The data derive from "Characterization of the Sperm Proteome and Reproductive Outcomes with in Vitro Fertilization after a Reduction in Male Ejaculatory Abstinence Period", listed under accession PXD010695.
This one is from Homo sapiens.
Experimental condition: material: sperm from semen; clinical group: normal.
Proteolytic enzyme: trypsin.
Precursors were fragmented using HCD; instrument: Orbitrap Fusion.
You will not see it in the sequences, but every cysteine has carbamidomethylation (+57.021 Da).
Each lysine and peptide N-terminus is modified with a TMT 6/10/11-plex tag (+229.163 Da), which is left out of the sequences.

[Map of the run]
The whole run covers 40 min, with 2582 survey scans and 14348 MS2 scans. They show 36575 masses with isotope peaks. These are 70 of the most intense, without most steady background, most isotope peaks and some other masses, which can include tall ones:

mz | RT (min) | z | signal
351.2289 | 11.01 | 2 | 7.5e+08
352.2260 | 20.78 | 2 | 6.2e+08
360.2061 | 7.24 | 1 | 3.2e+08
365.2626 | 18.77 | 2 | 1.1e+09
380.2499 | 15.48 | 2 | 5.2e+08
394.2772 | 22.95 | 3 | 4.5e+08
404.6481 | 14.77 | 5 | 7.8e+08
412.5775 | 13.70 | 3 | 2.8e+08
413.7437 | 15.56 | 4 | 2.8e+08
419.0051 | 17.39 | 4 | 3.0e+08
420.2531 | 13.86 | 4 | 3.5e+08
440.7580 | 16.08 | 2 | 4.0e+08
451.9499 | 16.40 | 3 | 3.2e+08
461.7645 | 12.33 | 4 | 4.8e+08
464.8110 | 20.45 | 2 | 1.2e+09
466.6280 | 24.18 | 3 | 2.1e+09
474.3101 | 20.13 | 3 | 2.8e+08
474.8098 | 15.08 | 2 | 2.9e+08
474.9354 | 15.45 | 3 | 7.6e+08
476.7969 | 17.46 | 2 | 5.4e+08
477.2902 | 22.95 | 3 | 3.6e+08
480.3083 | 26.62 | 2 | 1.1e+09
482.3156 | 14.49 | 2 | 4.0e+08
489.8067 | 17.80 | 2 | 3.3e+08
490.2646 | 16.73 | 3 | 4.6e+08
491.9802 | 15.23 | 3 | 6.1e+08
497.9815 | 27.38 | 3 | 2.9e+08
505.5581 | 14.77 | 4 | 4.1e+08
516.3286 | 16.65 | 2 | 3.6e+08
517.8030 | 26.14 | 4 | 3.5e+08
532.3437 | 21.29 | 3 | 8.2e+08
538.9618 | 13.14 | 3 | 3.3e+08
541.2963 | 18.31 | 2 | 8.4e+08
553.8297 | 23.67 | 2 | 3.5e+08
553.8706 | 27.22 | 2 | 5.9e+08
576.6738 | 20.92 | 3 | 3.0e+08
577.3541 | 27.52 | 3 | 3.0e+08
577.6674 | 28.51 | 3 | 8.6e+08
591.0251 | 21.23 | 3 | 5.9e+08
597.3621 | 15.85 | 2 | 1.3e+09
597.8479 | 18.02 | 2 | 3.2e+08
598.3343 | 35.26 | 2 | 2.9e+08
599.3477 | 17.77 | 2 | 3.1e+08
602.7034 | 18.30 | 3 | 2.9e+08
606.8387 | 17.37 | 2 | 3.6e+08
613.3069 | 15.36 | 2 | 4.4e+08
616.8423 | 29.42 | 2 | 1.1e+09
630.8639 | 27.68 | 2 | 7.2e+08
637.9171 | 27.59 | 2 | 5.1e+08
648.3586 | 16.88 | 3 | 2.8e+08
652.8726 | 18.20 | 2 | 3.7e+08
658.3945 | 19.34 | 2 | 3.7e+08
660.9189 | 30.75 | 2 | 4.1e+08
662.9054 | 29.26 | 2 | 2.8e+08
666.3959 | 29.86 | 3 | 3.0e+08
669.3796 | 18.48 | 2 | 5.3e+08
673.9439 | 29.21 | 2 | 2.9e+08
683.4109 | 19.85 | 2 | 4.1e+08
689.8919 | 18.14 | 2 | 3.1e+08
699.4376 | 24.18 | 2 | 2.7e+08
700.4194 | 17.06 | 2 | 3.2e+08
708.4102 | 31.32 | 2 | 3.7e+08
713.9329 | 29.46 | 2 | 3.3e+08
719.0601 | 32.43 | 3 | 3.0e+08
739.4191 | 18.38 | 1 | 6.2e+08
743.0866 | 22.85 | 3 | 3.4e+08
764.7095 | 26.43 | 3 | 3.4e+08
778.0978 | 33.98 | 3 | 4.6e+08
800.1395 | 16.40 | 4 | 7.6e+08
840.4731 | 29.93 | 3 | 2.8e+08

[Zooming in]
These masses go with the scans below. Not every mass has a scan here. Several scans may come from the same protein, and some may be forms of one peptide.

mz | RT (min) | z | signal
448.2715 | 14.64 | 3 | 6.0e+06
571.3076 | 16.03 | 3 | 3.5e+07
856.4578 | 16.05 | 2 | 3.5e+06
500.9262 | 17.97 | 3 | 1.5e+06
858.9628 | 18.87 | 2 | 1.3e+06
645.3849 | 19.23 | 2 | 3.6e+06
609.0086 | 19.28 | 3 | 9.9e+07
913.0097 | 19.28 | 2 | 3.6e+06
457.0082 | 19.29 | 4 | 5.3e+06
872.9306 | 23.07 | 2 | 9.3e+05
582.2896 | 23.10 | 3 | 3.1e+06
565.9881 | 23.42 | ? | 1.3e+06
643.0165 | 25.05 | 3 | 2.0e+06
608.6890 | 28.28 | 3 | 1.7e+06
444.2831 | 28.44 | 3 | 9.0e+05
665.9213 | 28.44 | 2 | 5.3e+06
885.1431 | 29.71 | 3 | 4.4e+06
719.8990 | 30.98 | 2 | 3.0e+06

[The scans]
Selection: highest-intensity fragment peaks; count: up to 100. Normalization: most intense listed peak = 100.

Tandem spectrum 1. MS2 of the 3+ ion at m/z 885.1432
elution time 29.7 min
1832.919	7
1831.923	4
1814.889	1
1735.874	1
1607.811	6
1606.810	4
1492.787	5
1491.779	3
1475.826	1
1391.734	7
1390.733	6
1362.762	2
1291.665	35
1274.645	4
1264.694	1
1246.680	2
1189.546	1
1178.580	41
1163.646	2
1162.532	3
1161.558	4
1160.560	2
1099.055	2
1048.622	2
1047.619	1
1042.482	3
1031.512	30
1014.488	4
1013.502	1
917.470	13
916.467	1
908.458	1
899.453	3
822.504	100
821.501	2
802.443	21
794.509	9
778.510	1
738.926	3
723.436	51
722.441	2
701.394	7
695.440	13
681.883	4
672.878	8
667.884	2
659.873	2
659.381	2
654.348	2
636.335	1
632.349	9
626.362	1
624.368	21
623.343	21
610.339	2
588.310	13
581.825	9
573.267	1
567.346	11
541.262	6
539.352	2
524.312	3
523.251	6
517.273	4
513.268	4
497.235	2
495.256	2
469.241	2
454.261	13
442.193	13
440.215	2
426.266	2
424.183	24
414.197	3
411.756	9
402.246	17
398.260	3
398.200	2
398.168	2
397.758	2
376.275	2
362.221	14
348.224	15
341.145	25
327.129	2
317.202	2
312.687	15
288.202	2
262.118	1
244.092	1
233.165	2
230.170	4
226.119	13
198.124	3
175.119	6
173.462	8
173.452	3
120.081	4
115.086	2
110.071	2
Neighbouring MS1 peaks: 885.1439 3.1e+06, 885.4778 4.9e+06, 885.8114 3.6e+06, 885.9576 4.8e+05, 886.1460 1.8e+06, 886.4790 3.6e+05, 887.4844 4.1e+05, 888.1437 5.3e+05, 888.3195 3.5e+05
Fragment ions: {"y1+ +R": 175.119, "y2+ +I": 288.202, "y3+ +N": 402.246, "y4+ +D": 517.273, "y5+ +A": 588.310, "y6+ +I": 701.394, "y7+ +T": 802.443, "y8+ +D": 917.470, "y9+ +N": 1031.512, "y10+ +F": 1178.580, "y11+ +L": 1291.665, "y12+ +V": 1390.733, "y13+ +T": 1491.779, "y14+ +D": 1606.810, "y16+ +PQ": 1831.923, "y16++": 916.467, "b1+ +S": 317.202, "b2+ +H": 454.261, "b3+ +I": 567.346, "b4+ +G": 624.368, "b4++": 312.687, "b5+ +V": 723.436, "b5++": 362.221, "b6+ +V": 822.504, "b6++": 411.756, "b8+ +PQ": 1047.619, "b8++": 524.312, "b9++ +D": 581.825, "b10++ +T": 632.349, "b11+ +V": 1362.762, "b11++": 681.883, "y8-H2O+": 899.453, "y9-H2O+": 1013.502, "y9-NH3+": 1014.488, "y10-H2O+": 1160.560, "y10-NH3+": 1161.558, "y11-NH3+": 1274.645, "y16-NH3+": 1814.889, "b10-H2O++": 623.343, "b11-H2O++": 672.878, "a2+": 426.266, "a3+": 539.352, "a5+": 695.440, "a6+": 794.509, "PQ-CO internal": 198.124, "PQ internal": 226.119, "QD internal": 244.092, "FN internal": 262.118, "PQD internal": 341.145, "IADN internal": 414.197, "VPQD internal": 440.215, "PQDT internal": 442.193, "PQDTV internal": 541.262, "PQDTVL internal": 654.348, "imm H": 110.071, "imm F": 120.081, "cleaved tag": 230.170, "b8+ 13C": 1048.622, "y12+ 13C": 1391.734, "y13+ 13C": 1492.787, "y14+ 13C": 1607.811, "y16+ 13C": 1832.919}
Candidate: SHIGVVPQDTVLFNDTIADNIR - firm, 99%

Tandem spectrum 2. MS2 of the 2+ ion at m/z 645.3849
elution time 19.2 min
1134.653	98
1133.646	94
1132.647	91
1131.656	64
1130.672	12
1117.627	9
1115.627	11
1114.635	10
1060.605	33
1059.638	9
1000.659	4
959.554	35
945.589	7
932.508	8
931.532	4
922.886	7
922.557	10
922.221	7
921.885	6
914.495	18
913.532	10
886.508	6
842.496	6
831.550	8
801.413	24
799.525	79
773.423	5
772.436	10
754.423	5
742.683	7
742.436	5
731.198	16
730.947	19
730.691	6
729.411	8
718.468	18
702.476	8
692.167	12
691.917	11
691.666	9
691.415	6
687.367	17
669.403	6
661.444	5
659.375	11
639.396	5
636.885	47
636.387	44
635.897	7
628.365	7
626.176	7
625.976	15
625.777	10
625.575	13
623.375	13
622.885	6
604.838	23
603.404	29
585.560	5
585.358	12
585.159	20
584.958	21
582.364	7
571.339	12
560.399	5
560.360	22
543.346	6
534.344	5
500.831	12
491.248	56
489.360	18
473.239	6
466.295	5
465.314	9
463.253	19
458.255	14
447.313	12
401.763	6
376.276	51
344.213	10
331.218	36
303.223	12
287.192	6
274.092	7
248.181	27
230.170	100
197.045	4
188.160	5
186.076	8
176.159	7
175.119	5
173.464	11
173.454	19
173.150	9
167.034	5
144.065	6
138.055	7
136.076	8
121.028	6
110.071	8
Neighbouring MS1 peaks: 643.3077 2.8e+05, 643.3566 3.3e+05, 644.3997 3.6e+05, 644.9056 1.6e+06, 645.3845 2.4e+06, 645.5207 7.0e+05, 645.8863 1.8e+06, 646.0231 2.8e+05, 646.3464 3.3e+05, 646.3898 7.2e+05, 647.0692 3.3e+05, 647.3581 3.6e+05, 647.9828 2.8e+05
Fragment ions: {"y1+ +K": 376.276, "y2+ +L": 489.360, "y3+ +N": 603.404, "y4+ +V": 702.476, "y5+ +P": 799.525, "y6+ +C": 959.554, "b1+ +T": 331.218, "b2+ +C": 491.248, "b4+ +PV": 687.367, "b5+ +N": 801.413, "b6+ +L": 914.495, "b2-H2O+": 473.239, "a1+": 303.223, "a2+": 463.253, "a4+": 659.375, "a6+": 886.508, "precursor-H2O++": 636.387, "cleaved tag": 230.170, "precursor-H2O++ 13C": 636.885}
Candidate: TCPVNLK - firm, 99%

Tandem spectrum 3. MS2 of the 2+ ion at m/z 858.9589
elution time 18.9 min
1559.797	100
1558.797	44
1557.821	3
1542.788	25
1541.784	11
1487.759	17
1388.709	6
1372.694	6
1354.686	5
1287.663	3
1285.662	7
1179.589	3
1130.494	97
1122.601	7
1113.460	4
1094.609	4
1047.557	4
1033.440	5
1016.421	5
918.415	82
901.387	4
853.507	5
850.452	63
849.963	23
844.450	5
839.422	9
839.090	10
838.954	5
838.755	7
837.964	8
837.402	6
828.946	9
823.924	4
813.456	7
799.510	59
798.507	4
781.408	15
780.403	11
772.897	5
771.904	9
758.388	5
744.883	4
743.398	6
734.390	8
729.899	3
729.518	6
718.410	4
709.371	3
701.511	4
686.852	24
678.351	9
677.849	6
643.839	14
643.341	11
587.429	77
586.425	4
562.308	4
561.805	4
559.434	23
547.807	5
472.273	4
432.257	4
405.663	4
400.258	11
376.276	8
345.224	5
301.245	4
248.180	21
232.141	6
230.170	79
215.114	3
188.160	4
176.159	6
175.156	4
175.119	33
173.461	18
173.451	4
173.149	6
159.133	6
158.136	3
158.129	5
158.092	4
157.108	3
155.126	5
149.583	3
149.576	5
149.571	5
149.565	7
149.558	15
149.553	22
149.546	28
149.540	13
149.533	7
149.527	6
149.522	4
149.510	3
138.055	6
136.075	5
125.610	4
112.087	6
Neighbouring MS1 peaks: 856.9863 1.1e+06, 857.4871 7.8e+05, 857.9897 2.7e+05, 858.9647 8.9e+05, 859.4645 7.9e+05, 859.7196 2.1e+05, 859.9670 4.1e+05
Fragment ions: {"y1+ +R": 175.119, "y2+ +G": 232.141, "y3+ +I": 345.224, "y4+ +S": 432.257, "y6+ +YY": 758.388, "y7+ +C": 918.415, "y8+ +D": 1033.440, "y9+ +P": 1130.494, "b1+ +K": 587.429, "b3+ +PD": 799.510, "b5+ +CY": 1122.601, "b5++": 561.805, "b6+ +Y": 1285.662, "b6++": 643.341, "b7+ +S": 1372.694, "b7++": 686.852, "b8++ +I": 743.398, "b9+ +G": 1542.788, "b9++": 771.904, "y1-H2O+": 157.108, "y1-NH3+": 158.092, "y2-NH3+": 215.114, "y7-NH3+": 901.387, "y8-NH3+": 1016.421, "y9-NH3+": 1113.460, "b7-H2O+": 1354.686, "b7-H2O++": 677.849, "b8-H2O++": 734.390, "a1+": 559.434, "a5+": 1094.609, "precursor-H2O++": 849.963, "precursor-NH3++": 850.452, "imm R-NH3": 112.087, "imm Y": 136.075, "cleaved tag": 230.170, "b5++ 13C": 562.308, "b6++ 13C": 643.839, "b7-H2O++ 13C": 678.351}
Candidate: KPDCYYSIGR - firm, 99%

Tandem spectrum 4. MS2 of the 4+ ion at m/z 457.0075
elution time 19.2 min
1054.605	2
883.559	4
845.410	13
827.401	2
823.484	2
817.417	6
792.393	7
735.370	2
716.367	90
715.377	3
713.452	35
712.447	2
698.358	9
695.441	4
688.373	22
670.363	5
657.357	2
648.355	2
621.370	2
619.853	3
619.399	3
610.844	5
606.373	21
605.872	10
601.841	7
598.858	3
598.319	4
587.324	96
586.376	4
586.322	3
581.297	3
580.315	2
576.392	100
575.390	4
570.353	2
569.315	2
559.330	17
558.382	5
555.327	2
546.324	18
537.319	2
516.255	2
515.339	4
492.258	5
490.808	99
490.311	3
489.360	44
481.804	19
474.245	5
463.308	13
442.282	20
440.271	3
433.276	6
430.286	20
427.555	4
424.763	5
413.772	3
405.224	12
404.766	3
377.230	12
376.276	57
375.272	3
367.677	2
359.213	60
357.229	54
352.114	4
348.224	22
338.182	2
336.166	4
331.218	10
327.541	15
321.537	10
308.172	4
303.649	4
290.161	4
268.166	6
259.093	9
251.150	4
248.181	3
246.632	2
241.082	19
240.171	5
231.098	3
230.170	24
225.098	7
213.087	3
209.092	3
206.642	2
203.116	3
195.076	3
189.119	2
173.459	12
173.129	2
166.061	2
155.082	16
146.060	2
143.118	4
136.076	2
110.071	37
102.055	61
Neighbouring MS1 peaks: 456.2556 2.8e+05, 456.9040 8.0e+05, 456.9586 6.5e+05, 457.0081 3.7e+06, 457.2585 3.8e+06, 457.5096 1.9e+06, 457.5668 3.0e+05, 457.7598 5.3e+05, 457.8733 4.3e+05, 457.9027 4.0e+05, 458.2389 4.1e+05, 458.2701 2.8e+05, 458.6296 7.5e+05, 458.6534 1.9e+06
Fragment ions: {"y1+ +K": 376.276, "y2+ +L": 489.360, "y3+ +S": 576.392, "y4+ +H": 713.452, "y4++": 357.229, "y5++ +I": 413.772, "y6+ +G": 883.559, "y6++": 442.282, "y7++ +P": 490.808, "y7+++": 327.541, "y8++ +E": 555.327, "y9++ +E": 619.853, "b1+ +E": 359.213, "b3+ +VE": 587.324, "b4+ +E": 716.367, "b5+ +E": 845.410, "y3-H2O+": 558.382, "y4-H2O+": 695.441, "y4-H2O++": 348.224, "y5-H2O++": 404.766, "y6-H2O++": 433.276, "y7-H2O++": 481.804, "y8-H2O++": 546.324, "y9-H2O++": 610.844, "b2-H2O+": 440.271, "b3-H2O+": 569.315, "b4-H2O+": 698.358, "b5-H2O+": 827.401, "a1+": 331.218, "a2+": 430.286, "a3+": 559.330, "a4+": 688.373, "a5+": 817.417, "PG internal": 155.082, "HS internal": 225.098, "EE-CO internal": 231.098, "EE-H2O internal": 241.082, "IH internal": 251.150, "EE internal": 259.093, "PGI internal": 268.166, "GIH internal": 308.172, "IHS internal": 338.182, "PGIH internal": 405.224, "PGIHS internal": 492.258, "imm E": 102.055, "imm H": 110.071, "cleaved tag": 230.170}
Candidate: EVEEEPGIHSLK - firm, 99%

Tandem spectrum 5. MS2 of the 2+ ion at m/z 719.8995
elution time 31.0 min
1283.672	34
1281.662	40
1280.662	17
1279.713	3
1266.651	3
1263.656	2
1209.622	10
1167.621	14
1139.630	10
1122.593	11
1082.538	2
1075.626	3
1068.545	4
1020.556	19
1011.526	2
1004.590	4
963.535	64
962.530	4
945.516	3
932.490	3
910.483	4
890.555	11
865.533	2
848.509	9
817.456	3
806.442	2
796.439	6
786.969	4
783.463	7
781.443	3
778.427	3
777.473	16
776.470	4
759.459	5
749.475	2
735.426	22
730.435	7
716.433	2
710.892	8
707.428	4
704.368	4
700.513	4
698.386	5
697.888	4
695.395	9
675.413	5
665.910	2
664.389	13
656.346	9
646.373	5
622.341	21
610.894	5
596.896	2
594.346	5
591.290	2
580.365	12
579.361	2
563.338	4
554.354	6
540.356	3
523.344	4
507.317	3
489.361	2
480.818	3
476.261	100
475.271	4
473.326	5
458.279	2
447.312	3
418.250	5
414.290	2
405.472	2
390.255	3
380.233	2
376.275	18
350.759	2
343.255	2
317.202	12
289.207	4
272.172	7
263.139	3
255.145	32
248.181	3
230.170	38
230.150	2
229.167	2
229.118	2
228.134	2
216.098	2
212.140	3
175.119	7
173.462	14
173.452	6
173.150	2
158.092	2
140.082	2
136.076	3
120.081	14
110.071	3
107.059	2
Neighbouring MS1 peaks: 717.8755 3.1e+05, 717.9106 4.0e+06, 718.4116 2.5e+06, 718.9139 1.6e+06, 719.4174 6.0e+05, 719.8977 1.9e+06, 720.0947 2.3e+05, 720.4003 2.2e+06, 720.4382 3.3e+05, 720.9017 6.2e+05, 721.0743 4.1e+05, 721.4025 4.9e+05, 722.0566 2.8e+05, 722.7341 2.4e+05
Fragment ions: {"y1+ +R": 175.119, "y2+ +P": 272.172, "y4+ +GF": 476.261, "y5+ +D": 591.290, "y6+ +L": 704.368, "y7+ +I": 817.456, "y10+ +TGF": 1122.593, "b1+ +S": 317.202, "b2+ +T": 418.250, "b3+ +G": 475.271, "b4+ +F": 622.341, "b5+ +I": 735.426, "b6+ +L": 848.509, "b7+ +D": 963.535, "b8+ +G": 1020.556, "b9+ +F": 1167.621, "y1-NH3+": 158.092, "y2-NH3+": 255.145, "b7-H2O+": 945.516, "a1+": 289.207, "a2+": 390.255, "a4+": 594.346, "a5+": 707.428, "a9+": 1139.630, "precursor-H2O++": 710.892, "LD internal": 229.118, "imm F": 120.081, "cleaved tag": 230.170}
Candidate: STGFILDGFPR - firm, 99%

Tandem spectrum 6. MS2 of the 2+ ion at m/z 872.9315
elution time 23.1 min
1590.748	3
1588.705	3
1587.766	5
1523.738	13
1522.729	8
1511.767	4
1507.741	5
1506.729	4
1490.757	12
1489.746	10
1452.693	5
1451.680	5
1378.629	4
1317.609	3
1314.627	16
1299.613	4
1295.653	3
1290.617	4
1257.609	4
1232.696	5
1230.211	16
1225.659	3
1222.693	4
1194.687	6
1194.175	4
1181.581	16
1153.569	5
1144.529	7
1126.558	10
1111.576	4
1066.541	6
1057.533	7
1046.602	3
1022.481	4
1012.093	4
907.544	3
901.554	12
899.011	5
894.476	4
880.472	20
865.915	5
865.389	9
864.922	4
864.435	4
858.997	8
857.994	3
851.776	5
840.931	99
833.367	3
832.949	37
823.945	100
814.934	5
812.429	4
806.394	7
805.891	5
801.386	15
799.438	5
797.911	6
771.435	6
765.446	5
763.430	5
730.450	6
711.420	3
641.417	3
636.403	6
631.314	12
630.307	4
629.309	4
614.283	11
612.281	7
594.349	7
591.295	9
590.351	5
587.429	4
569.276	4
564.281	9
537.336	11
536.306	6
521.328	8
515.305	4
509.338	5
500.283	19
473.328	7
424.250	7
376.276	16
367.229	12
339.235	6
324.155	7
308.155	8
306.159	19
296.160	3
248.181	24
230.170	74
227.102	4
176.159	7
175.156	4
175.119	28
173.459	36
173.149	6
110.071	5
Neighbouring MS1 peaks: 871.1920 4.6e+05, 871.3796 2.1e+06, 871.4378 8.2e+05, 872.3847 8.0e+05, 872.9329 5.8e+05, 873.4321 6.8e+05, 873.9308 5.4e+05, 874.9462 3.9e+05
Fragment ions: {"y1+ +R": 175.119, "y4+ +LM[Oxidation]E": 564.281, "y6+ +WD": 865.389, "y11+": 1378.629, "b1+ +H": 367.229, "b2+ +G": 424.250, "b3+ +I": 537.336, "b4+ +V": 636.403, "b5+ +E": 765.446, "b6+ +D": 880.472, "b7+ +W": 1066.541, "b8+ +D": 1181.581, "b8++": 591.295, "y4-CH4SO+": 500.283, "y6-CH4SO+": 801.386, "y9-CH4SO+": 1144.529, "y10-CH4SO+": 1257.609, "y11-CH4SO+": 1314.627, "a1+": 339.235, "a3+": 509.338, "precursor-CH4SO++": 840.931, "imm H": 110.071, "cleaved tag": 230.170}
Candidate: HGIVEDWDLM[Oxidation]ER - firm, 99%

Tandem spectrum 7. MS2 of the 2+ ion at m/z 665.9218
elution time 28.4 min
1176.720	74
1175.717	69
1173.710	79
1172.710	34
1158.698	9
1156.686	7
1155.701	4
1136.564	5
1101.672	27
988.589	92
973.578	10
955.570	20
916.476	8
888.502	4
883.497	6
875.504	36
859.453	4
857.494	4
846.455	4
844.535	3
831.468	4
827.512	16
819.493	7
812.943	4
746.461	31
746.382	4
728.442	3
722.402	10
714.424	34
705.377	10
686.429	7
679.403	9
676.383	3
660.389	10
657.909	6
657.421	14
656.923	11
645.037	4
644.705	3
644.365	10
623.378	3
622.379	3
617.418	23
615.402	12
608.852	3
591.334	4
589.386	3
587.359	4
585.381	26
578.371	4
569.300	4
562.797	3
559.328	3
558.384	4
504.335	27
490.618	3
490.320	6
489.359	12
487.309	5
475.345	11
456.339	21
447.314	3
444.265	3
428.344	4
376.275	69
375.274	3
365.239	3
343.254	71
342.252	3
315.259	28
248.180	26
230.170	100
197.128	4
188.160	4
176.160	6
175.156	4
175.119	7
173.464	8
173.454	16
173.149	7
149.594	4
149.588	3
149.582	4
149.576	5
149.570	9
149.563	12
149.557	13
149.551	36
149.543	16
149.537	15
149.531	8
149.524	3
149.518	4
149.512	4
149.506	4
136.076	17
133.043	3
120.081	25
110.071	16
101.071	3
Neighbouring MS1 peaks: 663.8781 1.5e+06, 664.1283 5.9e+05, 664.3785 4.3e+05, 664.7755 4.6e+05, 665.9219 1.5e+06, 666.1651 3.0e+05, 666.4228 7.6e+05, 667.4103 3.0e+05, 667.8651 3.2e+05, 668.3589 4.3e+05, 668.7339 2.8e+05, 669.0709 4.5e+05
Fragment ions: {"y1+ +K": 376.275, "y2+ +Q": 504.335, "y3+ +L": 617.418, "y4+ +E": 746.461, "y5+ +E": 875.504, "y6+ +L": 988.589, "b1+ +L": 343.254, "b2+ +L": 456.339, "b3+ +E": 585.381, "b4+ +E": 714.424, "b5+ +L": 827.512, "b6+ +Q": 955.570, "y2-NH3+": 487.309, "y5-H2O+": 857.494, "a1+": 315.259, "a2+": 428.344, "a4+": 686.429, "imm Q": 101.071, "cleaved tag": 230.170}
Candidate: LLEELQK - good, 95%

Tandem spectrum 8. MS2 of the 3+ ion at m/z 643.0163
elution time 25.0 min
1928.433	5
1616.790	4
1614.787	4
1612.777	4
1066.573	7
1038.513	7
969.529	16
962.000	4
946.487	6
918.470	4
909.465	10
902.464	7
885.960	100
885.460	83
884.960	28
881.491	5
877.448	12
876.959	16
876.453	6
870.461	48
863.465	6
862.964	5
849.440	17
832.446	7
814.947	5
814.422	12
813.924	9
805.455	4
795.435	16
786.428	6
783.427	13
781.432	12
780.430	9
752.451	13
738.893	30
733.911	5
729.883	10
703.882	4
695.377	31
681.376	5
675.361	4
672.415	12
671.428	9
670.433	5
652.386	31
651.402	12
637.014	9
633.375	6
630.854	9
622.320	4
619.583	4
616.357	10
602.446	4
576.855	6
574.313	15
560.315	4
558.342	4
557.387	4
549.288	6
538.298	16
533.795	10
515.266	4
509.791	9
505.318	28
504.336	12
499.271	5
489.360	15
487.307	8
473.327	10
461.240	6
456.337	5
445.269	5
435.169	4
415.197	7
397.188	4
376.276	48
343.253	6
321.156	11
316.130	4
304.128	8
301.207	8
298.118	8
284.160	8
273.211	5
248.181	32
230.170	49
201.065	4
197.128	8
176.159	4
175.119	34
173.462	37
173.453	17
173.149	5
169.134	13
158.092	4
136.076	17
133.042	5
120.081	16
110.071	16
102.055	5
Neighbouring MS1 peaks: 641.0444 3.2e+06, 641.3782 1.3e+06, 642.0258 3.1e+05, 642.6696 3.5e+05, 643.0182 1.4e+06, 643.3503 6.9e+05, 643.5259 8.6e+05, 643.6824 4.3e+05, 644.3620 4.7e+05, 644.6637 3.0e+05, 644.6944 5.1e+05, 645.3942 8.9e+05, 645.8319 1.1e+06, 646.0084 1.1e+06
Fragment ions: {"y1+ +R": 175.119, "y4+ +SLY": 538.298, "y6+ +LE": 780.430, "y7+ +E": 909.465, "y8+ +E": 1038.513, "y10++ +AK": 733.911, "y11++ +C": 813.924, "b1+ +A": 301.207, "b2+ +C": 461.240, "b4++ +AK": 445.269, "b5++ +E": 509.791, "b6++ +E": 574.313, "b7++ +L": 630.854, "b8++ +E": 695.377, "b9++ +S": 738.893, "b10++ +L": 795.435, "b11++ +Y": 876.959, "y1-NH3+": 158.092, "y2-NH3+": 321.156, "b9-H2O++": 729.883, "b10-H2O++": 786.428, "a1+": 273.211, "precursor-H2O+++": 637.014, "AKE internal": 558.342, "imm E": 102.055, "imm C(cam)": 133.042, "imm Y": 136.076, "cleaved tag": 230.170, "y11++ 13C": 814.422}
Candidate: ACAKEELESLYR - firm, 99%

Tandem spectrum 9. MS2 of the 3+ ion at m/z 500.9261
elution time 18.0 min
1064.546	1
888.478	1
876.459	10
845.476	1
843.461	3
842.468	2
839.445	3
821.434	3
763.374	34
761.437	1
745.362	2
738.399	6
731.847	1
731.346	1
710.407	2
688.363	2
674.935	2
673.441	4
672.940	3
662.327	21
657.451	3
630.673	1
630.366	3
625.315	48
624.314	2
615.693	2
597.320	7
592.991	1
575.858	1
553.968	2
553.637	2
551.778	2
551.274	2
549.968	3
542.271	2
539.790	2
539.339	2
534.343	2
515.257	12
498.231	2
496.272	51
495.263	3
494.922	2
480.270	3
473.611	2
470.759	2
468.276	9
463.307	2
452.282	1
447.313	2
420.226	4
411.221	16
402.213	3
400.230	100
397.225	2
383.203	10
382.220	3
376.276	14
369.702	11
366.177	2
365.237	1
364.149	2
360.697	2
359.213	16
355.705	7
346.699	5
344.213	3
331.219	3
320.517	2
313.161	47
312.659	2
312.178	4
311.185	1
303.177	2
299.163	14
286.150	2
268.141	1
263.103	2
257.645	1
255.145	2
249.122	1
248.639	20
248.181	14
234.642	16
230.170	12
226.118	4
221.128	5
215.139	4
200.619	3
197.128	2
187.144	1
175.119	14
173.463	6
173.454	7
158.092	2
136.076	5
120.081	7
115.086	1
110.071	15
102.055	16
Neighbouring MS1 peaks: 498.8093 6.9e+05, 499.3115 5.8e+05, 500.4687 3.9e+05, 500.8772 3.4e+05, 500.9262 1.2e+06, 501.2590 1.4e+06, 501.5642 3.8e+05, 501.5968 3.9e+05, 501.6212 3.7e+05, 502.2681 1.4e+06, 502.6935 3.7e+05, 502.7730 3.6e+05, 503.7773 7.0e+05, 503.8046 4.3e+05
Fragment ions: {"y1+ +R": 175.119, "y2+ +Q": 303.177, "y3+ +P": 400.230, "y3++": 200.619, "y4+ +D": 515.257, "y5+ +F": 662.327, "y6+ +T": 763.374, "y7+ +L": 876.459, "b1+ +E": 359.213, "b2+ +H": 496.272, "b2++": 248.639, "b3+ +E": 625.315, "b3++": 313.161, "b4+ +L": 738.399, "b4++": 369.702, "b5+ +T": 839.445, "b5++": 420.226, "b7++ +FD": 551.274, "y1-NH3+": 158.092, "y2-NH3+": 286.150, "y3-H2O+": 382.220, "y3-NH3+": 383.203, "y4-NH3+": 498.231, "y6-H2O+": 745.362, "b4-H2O++": 360.697, "b5-H2O+": 821.434, "b5-H2O++": 411.221, "b7-H2O++": 542.271, "a1+": 331.219, "a2+": 468.276, "a3+": 597.320, "a4+": 710.407, "precursor-H2O+++": 494.922, "LT-CO internal": 187.144, "LT-H2O internal": 197.128, "LT internal": 215.139, "TF-CO internal": 221.128, "PQ internal": 226.118, "TF internal": 249.122, "FD internal": 263.103, "TFD internal": 364.149, "imm E": 102.055, "imm H": 110.071, "imm F": 120.081, "cleaved tag": 230.170, "b7++ 13C": 551.778}
Candidate: EHELTFDPQR - firm, 99%

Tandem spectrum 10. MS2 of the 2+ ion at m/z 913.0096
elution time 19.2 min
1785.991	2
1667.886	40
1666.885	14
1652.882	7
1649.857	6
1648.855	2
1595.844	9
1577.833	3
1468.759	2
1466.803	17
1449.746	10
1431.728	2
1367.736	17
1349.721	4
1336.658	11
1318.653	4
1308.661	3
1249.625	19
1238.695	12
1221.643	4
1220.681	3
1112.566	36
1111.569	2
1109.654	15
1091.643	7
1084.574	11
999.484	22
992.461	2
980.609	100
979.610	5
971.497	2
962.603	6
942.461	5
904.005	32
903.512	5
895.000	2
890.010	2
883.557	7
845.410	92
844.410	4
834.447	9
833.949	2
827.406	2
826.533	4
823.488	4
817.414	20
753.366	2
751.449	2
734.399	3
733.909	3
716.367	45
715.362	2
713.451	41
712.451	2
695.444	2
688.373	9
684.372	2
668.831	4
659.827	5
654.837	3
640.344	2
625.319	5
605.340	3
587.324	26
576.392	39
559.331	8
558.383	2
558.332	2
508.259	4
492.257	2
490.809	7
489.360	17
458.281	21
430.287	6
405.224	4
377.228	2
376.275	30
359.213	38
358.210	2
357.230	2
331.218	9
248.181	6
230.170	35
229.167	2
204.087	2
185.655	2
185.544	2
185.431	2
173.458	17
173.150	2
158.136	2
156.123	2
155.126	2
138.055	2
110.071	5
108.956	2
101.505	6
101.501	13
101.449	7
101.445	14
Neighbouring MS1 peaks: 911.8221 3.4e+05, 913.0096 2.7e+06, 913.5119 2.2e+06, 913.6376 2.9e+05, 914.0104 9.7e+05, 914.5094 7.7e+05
The same neutral mass as scan 4, at another charge and at about the same time. The peaks in common include that scan's b4+, b5+, y1+, y2+, y3+, y4+, y6+ and y7++.
Fragment ions: {"y1+ +K": 376.275, "y2+ +L": 489.360, "y3+ +S": 576.392, "y4+ +H": 713.451, "y5+ +I": 826.533, "y6+ +G": 883.557, "y7+ +P": 980.609, "y7++": 490.809, "y8+ +E": 1109.654, "y9+ +E": 1238.695, "y10+ +E": 1367.736, "y10++": 684.372, "y11+ +V": 1466.803, "y11++": 733.909, "b1+ +E": 359.213, "b2+ +V": 458.281, "b3+ +E": 587.324, "b4+ +E": 716.367, "b5+ +E": 845.410, "b6+ +P": 942.461, "b7+ +G": 999.484, "b8+ +I": 1112.566, "b9+ +H": 1249.625, "b9++": 625.319, "b10+ +S": 1336.658, "b10++": 668.831, "b11+ +L": 1449.746, "y3-H2O+": 558.383, "y4-H2O+": 695.444, "y7-H2O+": 962.603, "y8-H2O+": 1091.643, "y9-H2O+": 1220.681, "y10-H2O+": 1349.721, "b5-H2O+": 827.406, "b10-H2O+": 1318.653, "b10-H2O++": 659.827, "b11-H2O+": 1431.728, "a1+": 331.218, "a2+": 430.287, "a3+": 559.331, "a4+": 688.373, "a5+": 817.414, "a8+": 1084.574, "a10+": 1308.661, "precursor-H2O++": 904.005, "PGIH internal": 405.224, "PGIHS internal": 492.257, "PGIHSL internal": 605.340, "imm H": 110.071, "cleaved tag": 230.170}
Candidate: EVEEEPGIHSLK - firm, 99%

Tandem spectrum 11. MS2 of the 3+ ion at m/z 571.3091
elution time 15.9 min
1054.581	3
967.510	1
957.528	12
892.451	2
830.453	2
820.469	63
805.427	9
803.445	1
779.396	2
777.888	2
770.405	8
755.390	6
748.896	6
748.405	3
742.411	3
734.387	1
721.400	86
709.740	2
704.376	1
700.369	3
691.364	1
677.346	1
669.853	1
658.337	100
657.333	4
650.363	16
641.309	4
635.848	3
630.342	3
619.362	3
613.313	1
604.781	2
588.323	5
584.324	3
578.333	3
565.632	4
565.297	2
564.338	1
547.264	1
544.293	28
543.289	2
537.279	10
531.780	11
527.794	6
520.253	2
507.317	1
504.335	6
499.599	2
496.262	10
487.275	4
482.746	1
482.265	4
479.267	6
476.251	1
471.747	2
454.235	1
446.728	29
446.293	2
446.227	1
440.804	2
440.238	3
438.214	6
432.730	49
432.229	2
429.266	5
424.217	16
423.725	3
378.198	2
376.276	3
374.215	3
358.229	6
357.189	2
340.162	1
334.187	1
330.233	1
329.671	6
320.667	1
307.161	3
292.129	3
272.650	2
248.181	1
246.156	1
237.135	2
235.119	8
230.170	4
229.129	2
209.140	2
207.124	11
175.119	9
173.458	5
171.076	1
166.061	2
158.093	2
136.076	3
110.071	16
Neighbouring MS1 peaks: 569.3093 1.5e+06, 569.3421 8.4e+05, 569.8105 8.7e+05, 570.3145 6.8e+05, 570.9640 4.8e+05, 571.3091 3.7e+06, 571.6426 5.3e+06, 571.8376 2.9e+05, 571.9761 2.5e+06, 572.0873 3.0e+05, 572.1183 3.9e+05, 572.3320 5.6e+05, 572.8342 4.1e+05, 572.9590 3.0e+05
Fragment ions: {"y1+ +R": 175.119, "y2+ +A": 246.156, "y3+ +Q": 374.215, "y4+ +Y": 537.279, "y5+ +L": 650.363, "y6+ +A": 721.400, "y7+ +V": 820.469, "y8+ +H": 957.528, "y8++": 479.267, "y9+ +P": 1054.581, "y9++": 527.794, "b1+ +Q": 358.229, "b2+ +A": 429.266, "b3+ +D": 544.293, "b4+ +N": 658.337, "b5+ +P": 755.390, "b6+ +H": 892.451, "b6++": 446.728, "b7++ +V": 496.262, "b8++ +A": 531.780, "b9++ +L": 588.323, "b10++ +Y": 669.853, "y1-NH3+": 158.093, "y2-NH3+": 229.129, "y3-NH3+": 357.189, "y4-NH3+": 520.253, "y6-NH3+": 704.376, "y7-NH3+": 803.445, "b4-NH3+": 641.309, "b6-NH3++": 438.214, "a1+": 330.233, "a4+": 630.342, "precursor-NH3+++": 565.632, "PH-CO internal": 207.124, "HV-CO internal": 209.140, "PH internal": 235.119, "HV internal": 237.135, "YQ internal": 292.129, "PHV internal": 334.187, "ALYQ internal": 476.251, "imm H": 110.071, "imm Y": 136.076, "cleaved tag": 230.170}
Candidate: QADNPHVALYQAR - firm, 99%

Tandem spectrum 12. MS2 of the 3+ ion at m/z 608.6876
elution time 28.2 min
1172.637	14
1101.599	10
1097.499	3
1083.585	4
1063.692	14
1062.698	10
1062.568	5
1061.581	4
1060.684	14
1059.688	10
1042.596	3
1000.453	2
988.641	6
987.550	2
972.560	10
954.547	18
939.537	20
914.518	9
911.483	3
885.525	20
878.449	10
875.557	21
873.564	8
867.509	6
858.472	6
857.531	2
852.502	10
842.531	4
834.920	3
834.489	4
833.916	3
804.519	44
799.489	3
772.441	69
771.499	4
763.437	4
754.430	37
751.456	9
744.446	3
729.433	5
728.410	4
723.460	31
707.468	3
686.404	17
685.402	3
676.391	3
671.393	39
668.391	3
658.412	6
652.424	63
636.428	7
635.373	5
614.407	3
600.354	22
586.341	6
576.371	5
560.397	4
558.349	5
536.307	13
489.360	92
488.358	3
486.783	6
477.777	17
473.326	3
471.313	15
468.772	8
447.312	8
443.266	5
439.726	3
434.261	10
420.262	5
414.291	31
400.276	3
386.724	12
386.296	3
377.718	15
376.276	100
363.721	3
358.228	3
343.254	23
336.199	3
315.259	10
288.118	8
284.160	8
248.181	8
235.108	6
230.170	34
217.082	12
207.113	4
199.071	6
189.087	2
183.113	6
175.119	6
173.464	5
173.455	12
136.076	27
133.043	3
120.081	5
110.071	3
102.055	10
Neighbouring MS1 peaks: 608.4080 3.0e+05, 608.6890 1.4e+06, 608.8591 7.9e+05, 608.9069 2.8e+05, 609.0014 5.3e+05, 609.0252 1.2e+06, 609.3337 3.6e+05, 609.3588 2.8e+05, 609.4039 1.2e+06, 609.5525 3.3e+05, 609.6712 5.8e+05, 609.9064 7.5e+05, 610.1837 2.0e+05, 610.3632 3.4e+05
Fragment ions: {"y1+ +K": 376.276, "y2+ +I": 489.360, "y3+ +Y": 652.424, "y4+ +A": 723.460, "y5+ +E": 852.502, "y6+ +S": 939.537, "b1+ +Q": 358.228, "b2+ +L": 471.313, "b3+ +E": 600.354, "b4+ +A": 671.393, "b5+ +T": 772.441, "b6+ +I": 885.525, "b7+ +S": 972.560, "b8+ +E": 1101.599, "b9+ +A": 1172.637, "y5-H2O+": 834.489, "b5-H2O+": 754.430, "b6-H2O+": 867.509, "b7-H2O+": 954.547, "b8-H2O+": 1083.585, "a5+": 744.446, "a6+": 857.531, "SE-CO internal": 189.087, "SE-H2O internal": 199.071, "AY-CO internal": 207.113, "SE internal": 217.082, "AY internal": 235.108, "SEA internal": 288.118, "imm E": 102.055, "imm Y": 136.076, "cleaved tag": 230.170}
Candidate: QLEATISEAYIK - firm, 99%
Another precursor seems to contribute: DLQYELAQVCK [z=3] - y2+ 536.307, b3+ 586.341, y3+ 635.373, y4+ 763.437, b5+ 878.449, b7+ 1062.568

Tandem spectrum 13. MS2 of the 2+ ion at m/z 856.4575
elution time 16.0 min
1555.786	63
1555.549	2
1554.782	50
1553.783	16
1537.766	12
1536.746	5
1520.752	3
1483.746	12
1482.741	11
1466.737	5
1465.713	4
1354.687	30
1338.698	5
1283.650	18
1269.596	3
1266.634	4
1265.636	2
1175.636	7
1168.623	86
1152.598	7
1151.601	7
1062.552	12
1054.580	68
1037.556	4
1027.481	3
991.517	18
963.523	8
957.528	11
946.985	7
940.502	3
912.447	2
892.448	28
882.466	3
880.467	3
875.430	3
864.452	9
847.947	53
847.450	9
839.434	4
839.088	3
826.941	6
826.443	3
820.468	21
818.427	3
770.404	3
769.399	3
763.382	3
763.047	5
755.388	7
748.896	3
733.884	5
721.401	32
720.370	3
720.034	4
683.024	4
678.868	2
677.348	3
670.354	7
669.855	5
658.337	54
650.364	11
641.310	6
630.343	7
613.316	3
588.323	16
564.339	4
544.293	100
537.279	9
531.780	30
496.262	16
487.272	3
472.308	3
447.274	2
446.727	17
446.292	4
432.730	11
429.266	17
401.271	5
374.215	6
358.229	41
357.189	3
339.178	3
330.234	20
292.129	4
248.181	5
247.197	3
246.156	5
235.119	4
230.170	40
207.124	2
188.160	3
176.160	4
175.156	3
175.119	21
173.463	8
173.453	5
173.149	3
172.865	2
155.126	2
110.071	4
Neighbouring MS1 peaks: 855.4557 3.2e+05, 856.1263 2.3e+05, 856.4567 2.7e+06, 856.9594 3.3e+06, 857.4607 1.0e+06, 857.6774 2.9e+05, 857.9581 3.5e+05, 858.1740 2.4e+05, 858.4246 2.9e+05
The same neutral mass as scan 11, at another charge and at about the same time. The peaks in common include that scan's y2+, y3+, y4+, y5+, y6+, y7+, y8+ and y9+.
Fragment ions: {"y1+ +R": 175.119, "y2+ +A": 246.156, "y3+ +Q": 374.215, "y4+ +Y": 537.279, "y5+ +L": 650.364, "y6+ +A": 721.401, "y7+ +V": 820.468, "y8+ +H": 957.528, "y9+ +P": 1054.580, "y10+ +N": 1168.623, "y11+ +D": 1283.650, "y12+ +A": 1354.687, "b1+ +Q": 358.229, "b2+ +A": 429.266, "b3+ +D": 544.293, "b4+ +N": 658.337, "b5+ +P": 755.388, "b6+ +H": 892.448, "b6++": 446.727, "b7+ +V": 991.517, "b7++": 496.262, "b8+ +A": 1062.552, "b8++": 531.780, "b9+ +L": 1175.636, "b9++": 588.323, "b10+ +Y": 1338.698, "b10++": 669.855, "b11++ +Q": 733.884, "b12++ +A": 769.399, "y3-NH3+": 357.189, "y8-NH3+": 940.502, "y9-NH3+": 1037.556, "y10-NH3+": 1151.601, "y11-H2O+": 1265.636, "y11-NH3+": 1266.634, "b4-NH3+": 641.310, "b6-NH3+": 875.430, "a1+": 330.234, "a2+": 401.271, "a4+": 630.343, "a6+": 864.452, "a7+": 963.523, "precursor-H2O++": 847.450, "precursor-NH3++": 847.947, "PH-CO internal": 207.124, "PH internal": 235.119, "YQ internal": 292.129, "imm H": 110.071, "cleaved tag": 230.170, "b10++ 13C": 670.354, "y10-NH3+ 13C": 1152.598}
Candidate: QADNPHVALYQAR - firm, 99%

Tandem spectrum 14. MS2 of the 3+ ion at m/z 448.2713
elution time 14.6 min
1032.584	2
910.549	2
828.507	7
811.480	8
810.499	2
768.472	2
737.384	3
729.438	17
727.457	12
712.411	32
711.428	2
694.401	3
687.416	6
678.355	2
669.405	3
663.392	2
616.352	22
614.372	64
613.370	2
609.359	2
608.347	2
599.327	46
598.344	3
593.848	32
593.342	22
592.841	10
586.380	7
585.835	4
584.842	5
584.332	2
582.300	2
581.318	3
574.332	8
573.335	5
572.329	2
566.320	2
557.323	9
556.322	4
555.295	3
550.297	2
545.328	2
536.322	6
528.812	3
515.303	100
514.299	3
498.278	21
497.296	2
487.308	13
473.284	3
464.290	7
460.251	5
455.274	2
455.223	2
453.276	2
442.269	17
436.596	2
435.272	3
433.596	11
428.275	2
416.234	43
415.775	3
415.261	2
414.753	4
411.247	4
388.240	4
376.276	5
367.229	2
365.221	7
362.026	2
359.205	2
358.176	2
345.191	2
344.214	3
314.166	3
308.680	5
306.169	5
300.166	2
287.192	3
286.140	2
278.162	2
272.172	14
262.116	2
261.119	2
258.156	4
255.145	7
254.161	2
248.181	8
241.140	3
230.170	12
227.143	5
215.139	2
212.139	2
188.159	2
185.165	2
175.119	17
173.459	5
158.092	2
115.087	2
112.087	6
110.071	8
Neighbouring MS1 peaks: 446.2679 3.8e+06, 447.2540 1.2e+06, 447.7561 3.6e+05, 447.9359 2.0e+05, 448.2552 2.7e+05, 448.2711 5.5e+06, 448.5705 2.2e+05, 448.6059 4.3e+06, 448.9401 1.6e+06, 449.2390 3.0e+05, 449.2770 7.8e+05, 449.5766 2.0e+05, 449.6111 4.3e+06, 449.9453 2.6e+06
Fragment ions: {"y1+ +R": 175.119, "y2+ +P": 272.172, "y3+ +R": 428.275, "y4++ +S": 258.156, "y5+ +T": 616.352, "y5++": 308.680, "y6+ +L": 729.438, "y6++": 365.221, "y7++ +V": 414.753, "y8++ +V": 464.290, "y9++ +E": 528.812, "b1+ +G": 287.192, "b2+ +E": 416.234, "b3+ +V": 515.303, "b4+ +V": 614.372, "b5+ +L": 727.457, "b6+ +T": 828.507, "b8++ +SR": 536.322, "b9++ +P": 584.842, "y1-NH3+": 158.092, "y2-H2O+": 254.161, "y2-NH3+": 255.145, "y3-NH3+": 411.247, "y4-NH3+": 498.278, "y5-H2O+": 598.344, "y5-NH3+": 599.327, "y5-NH3++": 300.166, "y6-H2O+": 711.428, "y6-NH3+": 712.411, "y7-NH3+": 811.480, "y8-NH3+": 910.549, "b3-H2O+": 497.296, "b6-H2O+": 810.499, "a2+": 388.240, "a3+": 487.308, "a4+": 586.380, "precursor-H2O+++": 442.269, "LT internal": 215.139, "TSR internal": 345.191, "imm R-NH3": 112.087, "cleaved tag": 230.170}
Candidate: GEVVLTSRPR - firm, 99%

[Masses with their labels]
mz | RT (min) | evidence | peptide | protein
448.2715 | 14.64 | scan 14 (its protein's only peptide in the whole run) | GEVVLTSRPR | CFAP65 (rests on one peptide)
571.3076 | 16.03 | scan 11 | QADNPHVALYQAR | HYOU1
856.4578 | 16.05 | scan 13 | QADNPHVALYQAR | HYOU1
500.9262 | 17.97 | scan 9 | EHELTFDPQR | HYOU1
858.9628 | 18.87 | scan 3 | KPDCYYSIGR | CPM
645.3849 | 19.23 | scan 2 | TCPVNLK | AK9
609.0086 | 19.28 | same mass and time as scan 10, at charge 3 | EVEEEPGIHSLK | HYOU1
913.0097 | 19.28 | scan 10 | EVEEEPGIHSLK | HYOU1
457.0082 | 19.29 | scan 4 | EVEEEPGIHSLK | HYOU1
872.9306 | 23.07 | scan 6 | HGIVEDWDLM[Oxidation]ER | ACTR3
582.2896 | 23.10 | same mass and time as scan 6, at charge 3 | HGIVEDWDLM[Oxidation]ER | ACTR3
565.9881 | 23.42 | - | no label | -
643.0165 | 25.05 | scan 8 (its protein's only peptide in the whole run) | ACAKEELESLYR | CFAP206 (rests on one peptide)
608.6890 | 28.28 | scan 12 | QLEATISEAYIK | AK9
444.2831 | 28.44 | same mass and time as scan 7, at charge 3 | LLEELQK | AK9 (or a close relative)
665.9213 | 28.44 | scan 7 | LLEELQK | AK9 (or a close relative)
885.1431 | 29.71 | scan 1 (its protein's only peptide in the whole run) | SHIGVVPQDTVLFNDTIADNIR | ABCB6 (rests on one peptide)
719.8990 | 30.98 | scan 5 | STGFILDGFPR | AK9

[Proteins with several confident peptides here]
- Scans 2, 5, 7 and 12: 4 peptides of Adenylate kinase 9 (AK9, Q5TCS8). These scans cover residues 338-344, 690-696, 844-855 and 1118-1128 of its 1911 residues. 1 of the peptides could also come from a close relative.
- Scans 4, 9, 10, 11 and 13: 3 peptides of Hypoxia up-regulated protein 1 (HYOU1, Q9Y4L1). These scans cover residues 107-119, 122-131 and 452-463 of its 999 residues.